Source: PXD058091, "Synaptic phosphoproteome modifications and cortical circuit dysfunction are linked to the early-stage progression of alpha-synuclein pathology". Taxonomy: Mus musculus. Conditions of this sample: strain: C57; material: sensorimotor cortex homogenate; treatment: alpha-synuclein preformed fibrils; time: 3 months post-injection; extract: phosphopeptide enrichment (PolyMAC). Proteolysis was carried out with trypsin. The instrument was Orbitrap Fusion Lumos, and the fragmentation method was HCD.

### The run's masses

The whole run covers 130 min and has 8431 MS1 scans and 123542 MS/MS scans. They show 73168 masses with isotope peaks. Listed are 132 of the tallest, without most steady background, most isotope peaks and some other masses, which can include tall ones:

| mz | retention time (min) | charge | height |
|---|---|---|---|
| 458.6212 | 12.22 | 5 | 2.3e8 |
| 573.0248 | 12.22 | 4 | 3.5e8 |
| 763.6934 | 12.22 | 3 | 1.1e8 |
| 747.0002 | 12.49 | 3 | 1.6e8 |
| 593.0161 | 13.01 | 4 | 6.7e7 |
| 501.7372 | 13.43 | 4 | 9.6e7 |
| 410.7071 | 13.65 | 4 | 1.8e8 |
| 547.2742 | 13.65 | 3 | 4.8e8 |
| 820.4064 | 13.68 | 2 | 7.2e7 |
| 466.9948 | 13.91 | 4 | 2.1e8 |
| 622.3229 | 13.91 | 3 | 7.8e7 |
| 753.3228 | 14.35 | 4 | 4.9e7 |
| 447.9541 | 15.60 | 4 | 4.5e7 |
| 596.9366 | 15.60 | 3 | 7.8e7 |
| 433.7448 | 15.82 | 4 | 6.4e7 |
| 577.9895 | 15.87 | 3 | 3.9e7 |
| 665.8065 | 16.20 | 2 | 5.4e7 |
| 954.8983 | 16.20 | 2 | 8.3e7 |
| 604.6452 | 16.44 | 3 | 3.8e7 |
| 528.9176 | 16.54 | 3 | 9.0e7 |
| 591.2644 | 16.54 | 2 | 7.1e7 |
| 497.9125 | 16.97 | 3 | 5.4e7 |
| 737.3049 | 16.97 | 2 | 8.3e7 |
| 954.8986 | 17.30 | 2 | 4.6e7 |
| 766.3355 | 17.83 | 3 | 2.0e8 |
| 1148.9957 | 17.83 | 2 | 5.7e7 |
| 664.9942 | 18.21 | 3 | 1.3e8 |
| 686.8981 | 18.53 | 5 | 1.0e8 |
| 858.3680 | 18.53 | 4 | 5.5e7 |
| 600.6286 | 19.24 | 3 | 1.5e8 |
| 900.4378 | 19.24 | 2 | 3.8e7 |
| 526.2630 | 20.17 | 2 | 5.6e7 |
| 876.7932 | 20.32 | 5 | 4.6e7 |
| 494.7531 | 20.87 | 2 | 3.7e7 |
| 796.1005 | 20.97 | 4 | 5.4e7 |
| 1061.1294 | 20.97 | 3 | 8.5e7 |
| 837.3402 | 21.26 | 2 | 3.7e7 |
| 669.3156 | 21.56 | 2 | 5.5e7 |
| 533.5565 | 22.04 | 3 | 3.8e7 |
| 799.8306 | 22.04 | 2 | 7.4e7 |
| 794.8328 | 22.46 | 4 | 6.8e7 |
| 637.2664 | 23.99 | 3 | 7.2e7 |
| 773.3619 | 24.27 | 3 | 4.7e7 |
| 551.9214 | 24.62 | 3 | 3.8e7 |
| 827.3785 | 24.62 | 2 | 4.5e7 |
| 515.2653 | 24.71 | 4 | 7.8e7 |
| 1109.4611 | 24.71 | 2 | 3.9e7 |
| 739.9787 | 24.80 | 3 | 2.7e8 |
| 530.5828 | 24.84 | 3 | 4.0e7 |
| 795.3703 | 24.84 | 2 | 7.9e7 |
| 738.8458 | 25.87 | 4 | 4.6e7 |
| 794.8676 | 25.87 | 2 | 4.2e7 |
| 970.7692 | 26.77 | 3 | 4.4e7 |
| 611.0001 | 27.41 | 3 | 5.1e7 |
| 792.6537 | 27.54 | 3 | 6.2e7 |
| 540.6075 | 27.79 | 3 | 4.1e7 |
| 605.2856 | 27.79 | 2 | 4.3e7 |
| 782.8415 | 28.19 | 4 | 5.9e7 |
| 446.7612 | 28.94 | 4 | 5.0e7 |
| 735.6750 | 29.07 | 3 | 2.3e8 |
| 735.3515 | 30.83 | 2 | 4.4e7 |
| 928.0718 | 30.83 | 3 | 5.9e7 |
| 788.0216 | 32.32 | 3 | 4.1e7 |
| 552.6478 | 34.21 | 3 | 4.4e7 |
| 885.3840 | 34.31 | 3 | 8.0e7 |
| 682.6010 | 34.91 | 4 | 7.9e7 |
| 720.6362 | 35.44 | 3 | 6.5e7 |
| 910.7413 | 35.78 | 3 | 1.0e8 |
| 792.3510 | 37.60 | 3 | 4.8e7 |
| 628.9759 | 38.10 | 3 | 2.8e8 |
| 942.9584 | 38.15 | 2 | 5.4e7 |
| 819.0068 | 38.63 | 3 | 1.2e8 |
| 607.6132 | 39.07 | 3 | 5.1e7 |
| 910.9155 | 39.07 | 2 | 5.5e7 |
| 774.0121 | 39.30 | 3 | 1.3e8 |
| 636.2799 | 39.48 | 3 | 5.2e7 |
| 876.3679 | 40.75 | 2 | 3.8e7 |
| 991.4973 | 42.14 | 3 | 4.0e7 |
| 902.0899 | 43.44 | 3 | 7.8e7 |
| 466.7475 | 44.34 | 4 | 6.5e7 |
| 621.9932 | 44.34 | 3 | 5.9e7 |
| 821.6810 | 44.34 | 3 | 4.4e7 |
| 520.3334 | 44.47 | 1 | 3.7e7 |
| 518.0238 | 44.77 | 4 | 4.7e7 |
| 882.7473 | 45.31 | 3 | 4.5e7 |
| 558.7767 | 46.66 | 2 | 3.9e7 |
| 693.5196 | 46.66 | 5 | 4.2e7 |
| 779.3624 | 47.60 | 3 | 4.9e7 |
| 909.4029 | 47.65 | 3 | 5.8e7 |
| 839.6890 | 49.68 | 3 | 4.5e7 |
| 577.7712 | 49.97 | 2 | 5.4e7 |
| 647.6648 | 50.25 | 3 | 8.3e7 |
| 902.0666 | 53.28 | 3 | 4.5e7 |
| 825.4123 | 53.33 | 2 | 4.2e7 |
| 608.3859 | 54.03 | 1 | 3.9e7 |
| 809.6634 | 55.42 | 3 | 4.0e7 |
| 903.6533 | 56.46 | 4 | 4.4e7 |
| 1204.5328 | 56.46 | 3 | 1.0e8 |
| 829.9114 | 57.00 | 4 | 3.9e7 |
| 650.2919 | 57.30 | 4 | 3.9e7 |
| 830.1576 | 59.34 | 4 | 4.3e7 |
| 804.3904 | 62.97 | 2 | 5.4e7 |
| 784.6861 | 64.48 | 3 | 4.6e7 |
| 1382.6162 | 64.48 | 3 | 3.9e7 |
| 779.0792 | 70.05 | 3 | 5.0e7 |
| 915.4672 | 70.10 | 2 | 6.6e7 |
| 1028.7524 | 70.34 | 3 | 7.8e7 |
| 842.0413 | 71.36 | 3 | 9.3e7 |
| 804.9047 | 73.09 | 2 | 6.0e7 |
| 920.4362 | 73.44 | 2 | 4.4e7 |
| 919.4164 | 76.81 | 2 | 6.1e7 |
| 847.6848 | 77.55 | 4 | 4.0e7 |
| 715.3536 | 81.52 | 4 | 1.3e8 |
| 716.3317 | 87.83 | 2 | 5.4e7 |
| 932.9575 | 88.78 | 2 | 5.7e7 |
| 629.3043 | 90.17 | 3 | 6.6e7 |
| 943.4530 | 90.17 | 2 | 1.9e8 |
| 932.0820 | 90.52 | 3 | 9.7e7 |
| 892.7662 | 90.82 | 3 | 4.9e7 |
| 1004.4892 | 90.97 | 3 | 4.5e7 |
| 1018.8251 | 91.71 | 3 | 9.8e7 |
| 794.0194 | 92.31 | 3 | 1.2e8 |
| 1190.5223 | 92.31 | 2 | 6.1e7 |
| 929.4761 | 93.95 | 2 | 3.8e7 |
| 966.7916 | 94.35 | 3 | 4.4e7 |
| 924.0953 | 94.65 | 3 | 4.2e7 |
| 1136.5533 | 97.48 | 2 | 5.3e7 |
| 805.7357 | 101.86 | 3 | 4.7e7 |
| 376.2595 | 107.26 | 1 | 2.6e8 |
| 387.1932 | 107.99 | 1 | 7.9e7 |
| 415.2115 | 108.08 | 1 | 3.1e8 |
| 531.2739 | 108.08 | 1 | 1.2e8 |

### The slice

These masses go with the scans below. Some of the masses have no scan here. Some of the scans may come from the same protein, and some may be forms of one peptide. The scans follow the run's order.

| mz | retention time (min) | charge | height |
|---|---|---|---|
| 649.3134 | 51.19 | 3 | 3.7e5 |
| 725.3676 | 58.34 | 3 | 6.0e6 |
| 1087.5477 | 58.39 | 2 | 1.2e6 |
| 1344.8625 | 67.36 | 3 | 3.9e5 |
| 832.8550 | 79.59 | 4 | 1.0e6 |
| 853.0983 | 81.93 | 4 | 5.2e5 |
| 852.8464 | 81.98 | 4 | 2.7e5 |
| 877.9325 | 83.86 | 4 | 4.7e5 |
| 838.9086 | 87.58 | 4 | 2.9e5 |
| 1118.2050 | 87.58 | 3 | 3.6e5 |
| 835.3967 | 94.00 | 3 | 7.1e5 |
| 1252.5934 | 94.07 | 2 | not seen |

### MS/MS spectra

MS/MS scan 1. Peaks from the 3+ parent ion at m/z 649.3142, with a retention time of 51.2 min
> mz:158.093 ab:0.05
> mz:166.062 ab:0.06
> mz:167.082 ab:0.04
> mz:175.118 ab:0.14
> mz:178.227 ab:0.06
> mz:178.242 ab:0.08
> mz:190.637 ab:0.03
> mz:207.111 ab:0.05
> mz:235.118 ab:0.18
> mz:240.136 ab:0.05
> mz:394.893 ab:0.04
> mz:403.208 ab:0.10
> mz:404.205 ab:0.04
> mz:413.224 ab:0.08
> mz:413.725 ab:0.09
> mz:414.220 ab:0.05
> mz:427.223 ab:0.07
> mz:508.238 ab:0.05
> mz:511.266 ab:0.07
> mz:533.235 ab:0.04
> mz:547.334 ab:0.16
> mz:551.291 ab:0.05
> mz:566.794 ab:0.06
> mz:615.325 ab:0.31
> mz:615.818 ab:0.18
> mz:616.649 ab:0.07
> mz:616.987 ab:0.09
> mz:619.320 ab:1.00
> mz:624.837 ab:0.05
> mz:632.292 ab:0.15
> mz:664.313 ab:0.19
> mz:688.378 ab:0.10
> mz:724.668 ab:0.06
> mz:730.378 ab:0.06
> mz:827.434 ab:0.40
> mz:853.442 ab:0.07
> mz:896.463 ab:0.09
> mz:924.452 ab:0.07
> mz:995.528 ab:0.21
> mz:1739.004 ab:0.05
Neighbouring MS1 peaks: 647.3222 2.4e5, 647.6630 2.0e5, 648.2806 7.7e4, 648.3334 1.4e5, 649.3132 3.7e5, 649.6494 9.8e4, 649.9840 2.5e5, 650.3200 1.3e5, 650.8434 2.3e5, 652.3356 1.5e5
Potential peptides:
- SFLRDPHVS(+79.97)PGQLQER	0.90
Peak identities: 158.093 [y1-NH3]; 175.118 [y1]; 207.111 [a2]; 235.118 [PH internal]; 414.220 [y7 2+]; 427.223 [b7 2+]; 511.266 [b9-H3PO4 2+]; 566.794 [y10-H3PO4 2+]; 615.325 [y11-H3PO4 2+]; 616.649 [precursor-H3PO4 3+]; 616.987 [precursor-H3PO4 3+ isotope]; 619.320 [b5]; 664.313 [y11 2+]; 730.378 [y6]; 827.434 [y7]; 853.442 [b7]; 896.463 [y8-H3PO4]; 995.528 [y9-H3PO4]

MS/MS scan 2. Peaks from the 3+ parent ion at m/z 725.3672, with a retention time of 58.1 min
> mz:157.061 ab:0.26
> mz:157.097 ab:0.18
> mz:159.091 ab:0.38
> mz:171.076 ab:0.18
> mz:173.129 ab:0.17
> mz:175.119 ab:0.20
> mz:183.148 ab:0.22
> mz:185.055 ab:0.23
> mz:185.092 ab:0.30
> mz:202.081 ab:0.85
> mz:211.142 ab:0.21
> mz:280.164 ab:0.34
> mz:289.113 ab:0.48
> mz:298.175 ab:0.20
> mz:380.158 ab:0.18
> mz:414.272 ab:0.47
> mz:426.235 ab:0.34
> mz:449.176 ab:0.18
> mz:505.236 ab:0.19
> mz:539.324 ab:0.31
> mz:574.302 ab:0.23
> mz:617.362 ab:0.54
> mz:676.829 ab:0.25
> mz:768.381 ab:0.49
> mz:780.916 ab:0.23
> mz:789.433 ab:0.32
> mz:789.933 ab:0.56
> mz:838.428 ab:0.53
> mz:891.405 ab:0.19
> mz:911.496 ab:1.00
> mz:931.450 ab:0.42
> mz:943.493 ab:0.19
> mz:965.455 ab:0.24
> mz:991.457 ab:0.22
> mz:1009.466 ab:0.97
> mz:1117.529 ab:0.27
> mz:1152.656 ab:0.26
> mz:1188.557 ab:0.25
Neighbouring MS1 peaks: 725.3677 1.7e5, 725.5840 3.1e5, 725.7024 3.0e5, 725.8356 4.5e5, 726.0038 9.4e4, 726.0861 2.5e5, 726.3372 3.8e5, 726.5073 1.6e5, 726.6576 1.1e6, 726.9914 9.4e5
Potential peptides:
- SNSPLPSIQLQPQS(+79.97)PSASKK	0.90
Peak identities: 157.097 [SP-CO internal]; 183.148 [PL-CO internal]; 185.055 [b2-NH3]; 185.092 [SP internal]; 202.081 [b2]; 211.142 [PL internal]; 280.164 [SPL-H2O internal]; 289.113 [b3]; 298.175 [SPL internal]; 426.235 [PSIQ internal]; 505.236 [y9 2+]; 617.362 [y6]; 789.433 [y15-H3PO4 2+]; 789.933 [y15-H3PO4 2+ isotope]; 838.428 [y15 2+]; 911.496 [y9-H3PO4]; 943.493 [y17 2+]; 991.457 [y9-H2O]; 1009.466 [y9]; 1152.656 [y11-H3PO4]

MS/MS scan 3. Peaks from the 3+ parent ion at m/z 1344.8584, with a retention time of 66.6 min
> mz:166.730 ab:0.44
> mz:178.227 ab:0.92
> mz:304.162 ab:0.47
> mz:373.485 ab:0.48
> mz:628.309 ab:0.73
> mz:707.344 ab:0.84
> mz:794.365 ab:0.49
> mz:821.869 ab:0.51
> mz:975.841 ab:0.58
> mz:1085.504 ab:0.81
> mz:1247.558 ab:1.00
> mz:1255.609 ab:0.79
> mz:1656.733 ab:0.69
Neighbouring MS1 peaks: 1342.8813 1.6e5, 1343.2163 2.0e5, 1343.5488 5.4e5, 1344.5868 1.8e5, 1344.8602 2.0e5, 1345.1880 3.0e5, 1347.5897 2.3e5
Potential peptides:
- LRNEDYHDY(+79.97)S(+79.97)STDVS(+79.97)PEESPSEGLGSFSPGSYQR	0.20
- LRNEDYHDY(+79.97)S(+79.97)STDVSPEES(+79.97)PSEGLGSFSPGSYQR	0.10
- other	0.70
The doubt is over which residue is modified.
Peak identities (first sequence): 628.309 [b5]; 707.344 [y6]; 794.365 [y7]; 1085.504 [y10]; 1255.609 [y12]

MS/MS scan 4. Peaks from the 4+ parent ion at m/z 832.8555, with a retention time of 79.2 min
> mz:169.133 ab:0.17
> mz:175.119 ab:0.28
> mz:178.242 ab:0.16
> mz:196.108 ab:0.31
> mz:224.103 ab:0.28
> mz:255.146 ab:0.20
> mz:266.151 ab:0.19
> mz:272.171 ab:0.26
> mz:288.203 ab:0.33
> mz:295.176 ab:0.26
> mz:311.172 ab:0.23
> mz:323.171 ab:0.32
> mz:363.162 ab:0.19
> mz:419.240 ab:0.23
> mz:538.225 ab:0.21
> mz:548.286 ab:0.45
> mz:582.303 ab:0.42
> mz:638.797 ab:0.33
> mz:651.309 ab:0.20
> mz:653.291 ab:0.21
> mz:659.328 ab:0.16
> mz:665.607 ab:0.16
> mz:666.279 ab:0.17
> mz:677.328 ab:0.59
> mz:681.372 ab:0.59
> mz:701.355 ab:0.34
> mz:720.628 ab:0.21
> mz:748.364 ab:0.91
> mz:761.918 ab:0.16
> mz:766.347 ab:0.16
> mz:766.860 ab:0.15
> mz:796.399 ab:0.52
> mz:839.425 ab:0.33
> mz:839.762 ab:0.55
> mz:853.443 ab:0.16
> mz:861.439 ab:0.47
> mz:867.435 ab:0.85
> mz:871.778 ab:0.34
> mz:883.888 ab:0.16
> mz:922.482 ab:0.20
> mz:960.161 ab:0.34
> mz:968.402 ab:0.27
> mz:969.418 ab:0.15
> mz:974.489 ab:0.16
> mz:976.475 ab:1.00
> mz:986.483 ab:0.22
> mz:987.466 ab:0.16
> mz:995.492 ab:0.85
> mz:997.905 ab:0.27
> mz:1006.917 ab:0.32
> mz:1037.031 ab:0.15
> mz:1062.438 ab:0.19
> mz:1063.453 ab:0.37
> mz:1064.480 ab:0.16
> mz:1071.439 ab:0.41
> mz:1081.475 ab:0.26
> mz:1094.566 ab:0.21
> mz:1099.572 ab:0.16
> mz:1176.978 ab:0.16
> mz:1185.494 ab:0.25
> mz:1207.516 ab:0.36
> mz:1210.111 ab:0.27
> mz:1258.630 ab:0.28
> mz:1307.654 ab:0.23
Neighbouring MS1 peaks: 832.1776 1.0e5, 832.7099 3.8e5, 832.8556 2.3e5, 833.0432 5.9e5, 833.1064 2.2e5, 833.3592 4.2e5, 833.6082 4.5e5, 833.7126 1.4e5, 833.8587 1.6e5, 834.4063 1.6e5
Potential peptides:
- EAGHGS(+79.97)DKEDISRDTEGMDEIDLAEMELR	0.70
- EAGHGSDKEDIS(+79.97)RDTEGMDEIDLAEMELR	0.15
- EAGHGSDKEDISRDT(+79.97)EGMDEIDLAEMELR	0.10
The doubt is over which residue is modified.
Peak identities (first sequence): 175.119 [y1]; 288.203 [y2]; 548.286 [y4]; 677.328 [y5]; 748.364 [y6]; 883.888 [b17-H3PO4 2+]; 976.475 [y8]; 1006.917 [b19-H3PO4 2+]; 1071.439 [b20-H3PO4 2+]; 1185.494 [b22-H3PO4 2+]

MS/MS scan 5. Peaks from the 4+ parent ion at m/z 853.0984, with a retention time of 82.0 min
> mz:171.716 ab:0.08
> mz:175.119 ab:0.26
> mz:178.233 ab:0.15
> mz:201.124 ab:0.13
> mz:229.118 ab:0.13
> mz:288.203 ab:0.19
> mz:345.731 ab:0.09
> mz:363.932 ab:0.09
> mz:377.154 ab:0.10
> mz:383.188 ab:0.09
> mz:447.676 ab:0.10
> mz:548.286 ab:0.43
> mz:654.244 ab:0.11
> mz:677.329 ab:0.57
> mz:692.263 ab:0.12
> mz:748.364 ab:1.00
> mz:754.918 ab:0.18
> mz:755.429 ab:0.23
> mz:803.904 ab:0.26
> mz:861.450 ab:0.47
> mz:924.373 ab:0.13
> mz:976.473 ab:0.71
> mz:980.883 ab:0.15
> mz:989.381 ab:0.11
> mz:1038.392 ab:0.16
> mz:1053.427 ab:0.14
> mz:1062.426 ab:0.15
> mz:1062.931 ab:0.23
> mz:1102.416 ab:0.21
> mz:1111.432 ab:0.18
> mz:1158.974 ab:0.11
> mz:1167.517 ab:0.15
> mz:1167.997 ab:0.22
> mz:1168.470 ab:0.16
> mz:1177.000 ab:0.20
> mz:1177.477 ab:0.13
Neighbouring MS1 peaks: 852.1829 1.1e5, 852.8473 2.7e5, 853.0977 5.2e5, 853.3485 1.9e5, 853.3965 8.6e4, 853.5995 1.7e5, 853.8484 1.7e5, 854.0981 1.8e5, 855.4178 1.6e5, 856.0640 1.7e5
Potential peptides:
- EAGHGSDKEDIS(+79.97)RDT(+79.97)EGMDEIDLAEMELR as its M+1 isotope	0.65
- EAGHGS(+79.97)DKEDIS(+79.97)RDTEGMDEIDLAEMELR as its M+1 isotope	0.15
- EAGHGS(+79.97)DKEDISRDT(+79.97)EGMDEIDLAEMELR as its M+1 isotope	0.10
The doubt is over which residue is modified.
Peak identities (first sequence): 175.119 [y1]; 201.124 [DI-CO internal]; 229.118 [DI internal]; 288.203 [y2]; 377.154 [b4-H2O]; 548.286 [y4]; 654.244 [b7]; 677.329 [y5]; 748.364 [y6]; 861.450 [y7]; 976.473 [y8]; 989.381 [b18-H3PO4 2+]

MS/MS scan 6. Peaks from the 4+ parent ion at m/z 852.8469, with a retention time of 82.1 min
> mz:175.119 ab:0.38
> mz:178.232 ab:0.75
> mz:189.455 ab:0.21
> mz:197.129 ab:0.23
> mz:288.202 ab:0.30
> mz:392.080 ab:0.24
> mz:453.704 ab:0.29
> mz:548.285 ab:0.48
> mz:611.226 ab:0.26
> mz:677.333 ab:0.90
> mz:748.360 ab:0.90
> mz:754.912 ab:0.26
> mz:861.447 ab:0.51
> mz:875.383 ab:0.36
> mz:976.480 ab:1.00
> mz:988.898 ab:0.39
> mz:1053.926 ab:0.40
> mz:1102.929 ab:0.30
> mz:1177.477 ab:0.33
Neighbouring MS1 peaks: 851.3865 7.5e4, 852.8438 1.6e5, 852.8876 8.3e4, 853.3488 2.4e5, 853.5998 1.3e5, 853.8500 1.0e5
Potential peptides:
- EAGHGS(+79.97)DKEDIS(+79.97)RDTEGMDEIDLAEMELR	0.45
- EAGHGS(+79.97)DKEDISRDT(+79.97)EGMDEIDLAEMELR	0.25
- EAGHGSDKEDIS(+79.97)RDT(+79.97)EGMDEIDLAEMELR	0.15
The doubt is over which residue is modified.
Peak identities (first sequence): 175.119 [y1]; 288.202 [y2]; 548.285 [y4]; 677.333 [y5]; 748.360 [y6]; 861.447 [y7]; 976.480 [y8]

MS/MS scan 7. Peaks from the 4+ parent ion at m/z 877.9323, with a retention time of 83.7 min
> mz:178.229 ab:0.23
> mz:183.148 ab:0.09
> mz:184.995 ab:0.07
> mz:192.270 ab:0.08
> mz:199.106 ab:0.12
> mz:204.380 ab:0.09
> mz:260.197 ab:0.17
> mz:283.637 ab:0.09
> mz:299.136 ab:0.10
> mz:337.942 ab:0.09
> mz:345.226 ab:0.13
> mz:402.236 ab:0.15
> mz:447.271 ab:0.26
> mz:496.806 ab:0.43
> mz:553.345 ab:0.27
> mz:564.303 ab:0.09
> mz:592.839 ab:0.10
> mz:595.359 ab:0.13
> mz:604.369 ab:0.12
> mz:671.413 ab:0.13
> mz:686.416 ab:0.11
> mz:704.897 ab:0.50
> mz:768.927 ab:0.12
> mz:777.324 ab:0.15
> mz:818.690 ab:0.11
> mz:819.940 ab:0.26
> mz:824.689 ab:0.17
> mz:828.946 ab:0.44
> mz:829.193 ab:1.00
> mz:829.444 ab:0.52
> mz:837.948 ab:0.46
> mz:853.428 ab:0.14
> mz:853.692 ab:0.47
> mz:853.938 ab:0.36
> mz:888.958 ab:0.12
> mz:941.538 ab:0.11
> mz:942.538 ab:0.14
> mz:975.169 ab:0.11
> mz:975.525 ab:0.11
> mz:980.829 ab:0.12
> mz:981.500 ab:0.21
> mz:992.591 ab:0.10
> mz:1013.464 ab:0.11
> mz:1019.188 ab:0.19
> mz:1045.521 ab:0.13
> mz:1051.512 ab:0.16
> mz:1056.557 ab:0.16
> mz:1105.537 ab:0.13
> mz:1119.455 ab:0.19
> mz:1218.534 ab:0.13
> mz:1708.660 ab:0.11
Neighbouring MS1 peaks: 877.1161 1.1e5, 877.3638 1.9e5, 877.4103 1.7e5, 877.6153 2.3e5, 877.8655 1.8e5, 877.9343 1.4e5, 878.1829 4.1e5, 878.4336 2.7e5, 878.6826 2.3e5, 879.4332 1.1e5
Potential peptides:
- RRPTPATLVLTSDQS(+79.97)S(+79.97)PEIDEDRIPNSLLK	0.90
Peak identities: 260.197 [y2]; 299.136 [PNS internal]; 447.271 [b8 2+]; 496.806 [b9 2+]; 553.345 [b10 2+]; 592.839 [y10 2+]; 595.359 [b11-NH3 2+]; 671.413 [y6]; 704.897 [b13 2+]; 768.927 [b14 2+]; 818.690 [b21 3+]; 819.940 [y14 2+]; 853.428 [precursor-H3PO4 4+]; 992.591 [b9]; 1105.537 [b19 2+]; 1218.534 [b21-H2O 2+]

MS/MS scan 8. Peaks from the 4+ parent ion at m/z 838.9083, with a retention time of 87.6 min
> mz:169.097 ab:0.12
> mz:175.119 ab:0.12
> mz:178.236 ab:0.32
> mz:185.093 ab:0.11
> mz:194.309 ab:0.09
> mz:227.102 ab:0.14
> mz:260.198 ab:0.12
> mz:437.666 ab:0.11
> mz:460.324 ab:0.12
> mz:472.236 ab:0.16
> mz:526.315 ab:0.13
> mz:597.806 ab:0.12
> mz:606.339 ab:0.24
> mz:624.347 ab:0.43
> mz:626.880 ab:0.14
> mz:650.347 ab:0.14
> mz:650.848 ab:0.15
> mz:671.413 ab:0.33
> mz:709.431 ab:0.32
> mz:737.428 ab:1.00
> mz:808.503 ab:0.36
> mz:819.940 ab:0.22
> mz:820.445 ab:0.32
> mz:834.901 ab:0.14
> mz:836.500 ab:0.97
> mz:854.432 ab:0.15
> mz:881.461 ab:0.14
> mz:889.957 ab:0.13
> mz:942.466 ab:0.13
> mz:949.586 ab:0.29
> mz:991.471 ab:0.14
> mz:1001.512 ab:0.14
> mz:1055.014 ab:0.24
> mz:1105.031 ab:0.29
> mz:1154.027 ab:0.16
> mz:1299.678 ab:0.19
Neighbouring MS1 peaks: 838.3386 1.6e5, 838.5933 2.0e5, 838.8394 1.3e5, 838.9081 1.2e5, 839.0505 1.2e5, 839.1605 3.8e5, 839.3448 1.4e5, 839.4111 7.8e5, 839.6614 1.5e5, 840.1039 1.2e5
Potential peptides:
- RPTPATLVLTS(+79.97)DQSS(+79.97)PEIDEDRIPNSLLK	0.35
- RPTPATLVLTSDQS(+79.97)S(+79.97)PEIDEDRIPNSLLK	0.30
- RPTPATLVLT(+79.97)SDQSS(+79.97)PEIDEDRIPNSLLK	0.10
- RPTPATLVLTS(+79.97)DQS(+79.97)SPEIDEDRIPNSLLK	0.10
- other	0.15
The doubt is over which residue is modified.
Peak identities (first sequence): 169.097 [PA internal]; 227.102 [PE internal]; 260.198 [y2]; 606.339 [b6-H2O]; 624.347 [b6]; 650.347 [y11 2+]; 650.848 [y11 2+ isotope]; 671.413 [y6]; 737.428 [b7]; 808.503 [a8]; 819.940 [y14 2+]; 820.445 [y14 2+ isotope]; 836.500 [b8]; 949.586 [b9]; 1299.678 [y11]

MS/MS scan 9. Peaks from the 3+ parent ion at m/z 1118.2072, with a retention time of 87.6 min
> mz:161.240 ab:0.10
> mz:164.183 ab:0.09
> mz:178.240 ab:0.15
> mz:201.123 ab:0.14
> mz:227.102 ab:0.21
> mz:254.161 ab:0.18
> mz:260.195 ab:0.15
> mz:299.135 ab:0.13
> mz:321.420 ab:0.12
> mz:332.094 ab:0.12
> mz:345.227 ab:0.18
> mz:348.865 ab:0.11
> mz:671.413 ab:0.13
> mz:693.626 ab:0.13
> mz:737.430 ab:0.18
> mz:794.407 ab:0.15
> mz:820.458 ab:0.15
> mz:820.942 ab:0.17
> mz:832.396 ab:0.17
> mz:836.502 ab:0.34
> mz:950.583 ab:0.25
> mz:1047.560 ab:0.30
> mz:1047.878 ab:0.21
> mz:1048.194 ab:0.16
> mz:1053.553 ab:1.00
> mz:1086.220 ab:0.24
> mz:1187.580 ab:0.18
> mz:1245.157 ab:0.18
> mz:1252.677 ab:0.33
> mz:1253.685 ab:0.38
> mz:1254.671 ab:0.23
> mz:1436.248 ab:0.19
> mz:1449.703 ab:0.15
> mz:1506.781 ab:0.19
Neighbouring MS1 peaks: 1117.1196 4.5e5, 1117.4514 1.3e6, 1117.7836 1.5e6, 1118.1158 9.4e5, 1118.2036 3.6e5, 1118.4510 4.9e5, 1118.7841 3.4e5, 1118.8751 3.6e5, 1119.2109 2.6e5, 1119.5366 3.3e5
Potential peptides:
- RPTPATLVLTSDQS(+79.97)S(+79.97)PEIDEDRIPNSLLK	0.35
- RPTPATLVLTSDQSS(+79.97)PEIDEDRIPNS(+79.97)LLK	0.05
- RPTPATLVLTS(+79.97)DQSS(+79.97)PEIDEDRIPNSLLK	0.05
- other	0.55
The doubt is over which residue is modified.
Peak identities (first sequence): 254.161 [b2]; 260.195 [y2]; 671.413 [y6]; 737.430 [b7]; 836.502 [b8]; 1252.677 [b12]; 1253.685 [b12 isotope]

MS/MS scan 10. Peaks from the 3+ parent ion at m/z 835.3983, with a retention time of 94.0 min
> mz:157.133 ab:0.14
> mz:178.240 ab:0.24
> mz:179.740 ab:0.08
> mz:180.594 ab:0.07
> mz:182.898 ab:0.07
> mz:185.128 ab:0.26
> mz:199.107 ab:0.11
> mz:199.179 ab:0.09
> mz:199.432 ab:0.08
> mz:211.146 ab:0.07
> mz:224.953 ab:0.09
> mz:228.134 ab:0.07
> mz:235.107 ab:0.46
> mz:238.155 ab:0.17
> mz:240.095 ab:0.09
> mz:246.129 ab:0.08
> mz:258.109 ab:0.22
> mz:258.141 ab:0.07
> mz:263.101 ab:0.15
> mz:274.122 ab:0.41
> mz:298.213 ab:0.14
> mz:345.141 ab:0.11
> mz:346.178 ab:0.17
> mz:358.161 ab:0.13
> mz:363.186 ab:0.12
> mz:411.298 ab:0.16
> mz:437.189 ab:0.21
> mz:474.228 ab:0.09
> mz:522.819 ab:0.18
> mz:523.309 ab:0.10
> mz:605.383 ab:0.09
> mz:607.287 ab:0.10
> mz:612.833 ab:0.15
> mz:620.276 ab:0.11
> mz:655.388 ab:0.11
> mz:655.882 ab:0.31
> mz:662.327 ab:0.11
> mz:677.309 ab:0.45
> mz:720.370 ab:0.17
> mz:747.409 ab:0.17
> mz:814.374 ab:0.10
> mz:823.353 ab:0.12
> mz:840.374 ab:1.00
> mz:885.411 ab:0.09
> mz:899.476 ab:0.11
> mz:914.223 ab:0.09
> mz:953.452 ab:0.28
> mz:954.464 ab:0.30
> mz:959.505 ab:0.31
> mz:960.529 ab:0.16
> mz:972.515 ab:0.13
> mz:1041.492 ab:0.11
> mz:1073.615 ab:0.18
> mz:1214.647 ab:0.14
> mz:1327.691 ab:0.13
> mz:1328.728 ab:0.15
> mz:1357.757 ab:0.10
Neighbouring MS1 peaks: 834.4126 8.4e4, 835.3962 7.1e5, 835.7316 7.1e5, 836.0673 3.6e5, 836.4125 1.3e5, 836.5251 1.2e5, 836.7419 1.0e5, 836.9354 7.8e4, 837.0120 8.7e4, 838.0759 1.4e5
Potential peptides:
- LALLIHNDS(+79.97)LTS(+79.97)LIYGEQSEK	0.40
- LALLIHNDS(+79.97)LT(+79.97)SLIYGEQSEK	0.25
- LALLIHNDSLT(+79.97)S(+79.97)LIYGEQSEK	0.20
The doubt is over which residue is modified.
Peak identities (first sequence): 157.133 [a2]; 185.128 [b2]; 246.129 [y4 2+]; 258.141 [y2-H2O]; 298.213 [b3]; 345.141 [EQS internal]; 363.186 [y3]; 411.298 [b4]; 474.228 [y4-NH3]; 620.276 [y5]; 677.309 [y6]; 823.353 [y7-NH3]; 840.374 [y7]; 953.452 [y8]; 954.464 [y8 isotope]

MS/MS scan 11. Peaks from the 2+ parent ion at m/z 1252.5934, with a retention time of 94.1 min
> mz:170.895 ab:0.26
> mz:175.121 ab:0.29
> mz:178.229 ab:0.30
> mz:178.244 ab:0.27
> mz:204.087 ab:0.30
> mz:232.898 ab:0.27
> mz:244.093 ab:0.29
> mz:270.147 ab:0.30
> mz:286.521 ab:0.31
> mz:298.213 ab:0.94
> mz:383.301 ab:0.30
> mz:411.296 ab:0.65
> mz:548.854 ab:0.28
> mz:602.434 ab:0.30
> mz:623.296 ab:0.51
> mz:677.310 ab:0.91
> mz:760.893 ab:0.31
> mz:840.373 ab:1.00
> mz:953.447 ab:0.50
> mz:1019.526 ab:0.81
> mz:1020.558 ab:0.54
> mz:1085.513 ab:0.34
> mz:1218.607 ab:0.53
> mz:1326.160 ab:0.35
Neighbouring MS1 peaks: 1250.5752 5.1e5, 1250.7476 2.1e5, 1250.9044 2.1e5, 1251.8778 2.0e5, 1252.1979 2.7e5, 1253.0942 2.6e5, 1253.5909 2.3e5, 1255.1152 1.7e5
Potential peptides:
- LALLIHNDS(+79.97)LTS(+79.97)LIYGEQSEK	0.35
- LALLIHNDS(+79.97)LT(+79.97)SLIYGEQSEK	0.35
- LALLIHNDSLT(+79.97)S(+79.97)LIYGEQSEK	0.20
The doubt is over which residue is modified.
Peak identities (first sequence): 298.213 [b3]; 383.301 [a4]; 411.296 [b4]; 677.310 [y6]; 840.373 [y7]

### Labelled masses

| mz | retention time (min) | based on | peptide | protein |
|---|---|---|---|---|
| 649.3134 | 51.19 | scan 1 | SFLRDPHVS(+79.97)PGQLQER | Sowahb |
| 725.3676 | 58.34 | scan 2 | SNSPLPSIQLQPQS(+79.97)PSASKK | Pcdh1 |
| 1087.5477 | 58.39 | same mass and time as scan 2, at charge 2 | SNSPLPSIQLQPQS(+79.97)PSASKK | Pcdh1 |
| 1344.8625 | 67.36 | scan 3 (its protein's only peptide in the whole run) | LRNEDYHDY(+79.97)S(+79.97)STDVS(+79.97)PEESPSEGLGSFSPGSYQR (only a guess) | Slc36a1, if the peptide is right (rests on one peptide) |
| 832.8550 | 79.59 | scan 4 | EAGHGS(+79.97)DKEDISRDTEGMDEIDLAEMELR (site uncertain) | Atp2b4 |
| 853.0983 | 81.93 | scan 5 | EAGHGSDKEDIS(+79.97)RDT(+79.97)EGMDEIDLAEMELR as its M+1 isotope (site uncertain) | Atp2b4 |
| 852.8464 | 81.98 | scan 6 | EAGHGS(+79.97)DKEDIS(+79.97)RDTEGMDEIDLAEMELR (site uncertain) | Atp2b4 |
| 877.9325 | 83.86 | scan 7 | RRPTPATLVLTSDQS(+79.97)S(+79.97)PEIDEDRIPNSLLK | Ppp1r1a |
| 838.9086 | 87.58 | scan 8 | RPTPATLVLTS(+79.97)DQSS(+79.97)PEIDEDRIPNSLLK (site uncertain) | Ppp1r1a |
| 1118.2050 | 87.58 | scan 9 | RPTPATLVLTSDQS(+79.97)S(+79.97)PEIDEDRIPNSLLK (only a guess) | Ppp1r1a, if the peptide is right |
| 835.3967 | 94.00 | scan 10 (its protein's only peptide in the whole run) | LALLIHNDS(+79.97)LTS(+79.97)LIYGEQSEK (site uncertain) | Tmem63c (rests on one peptide) |
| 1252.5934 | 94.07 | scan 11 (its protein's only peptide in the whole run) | LALLIHNDS(+79.97)LTS(+79.97)LIYGEQSEK (site uncertain) | Tmem63c (rests on one peptide) |

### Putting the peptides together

- Scans 7 and 8: 2 peptides of Protein phosphatase 1 regulatory subunit 1A (Ppp1r1a, Q9ERT9). These scans cover residues 32-61 of its 171 residues. Scan 9 may belong here too.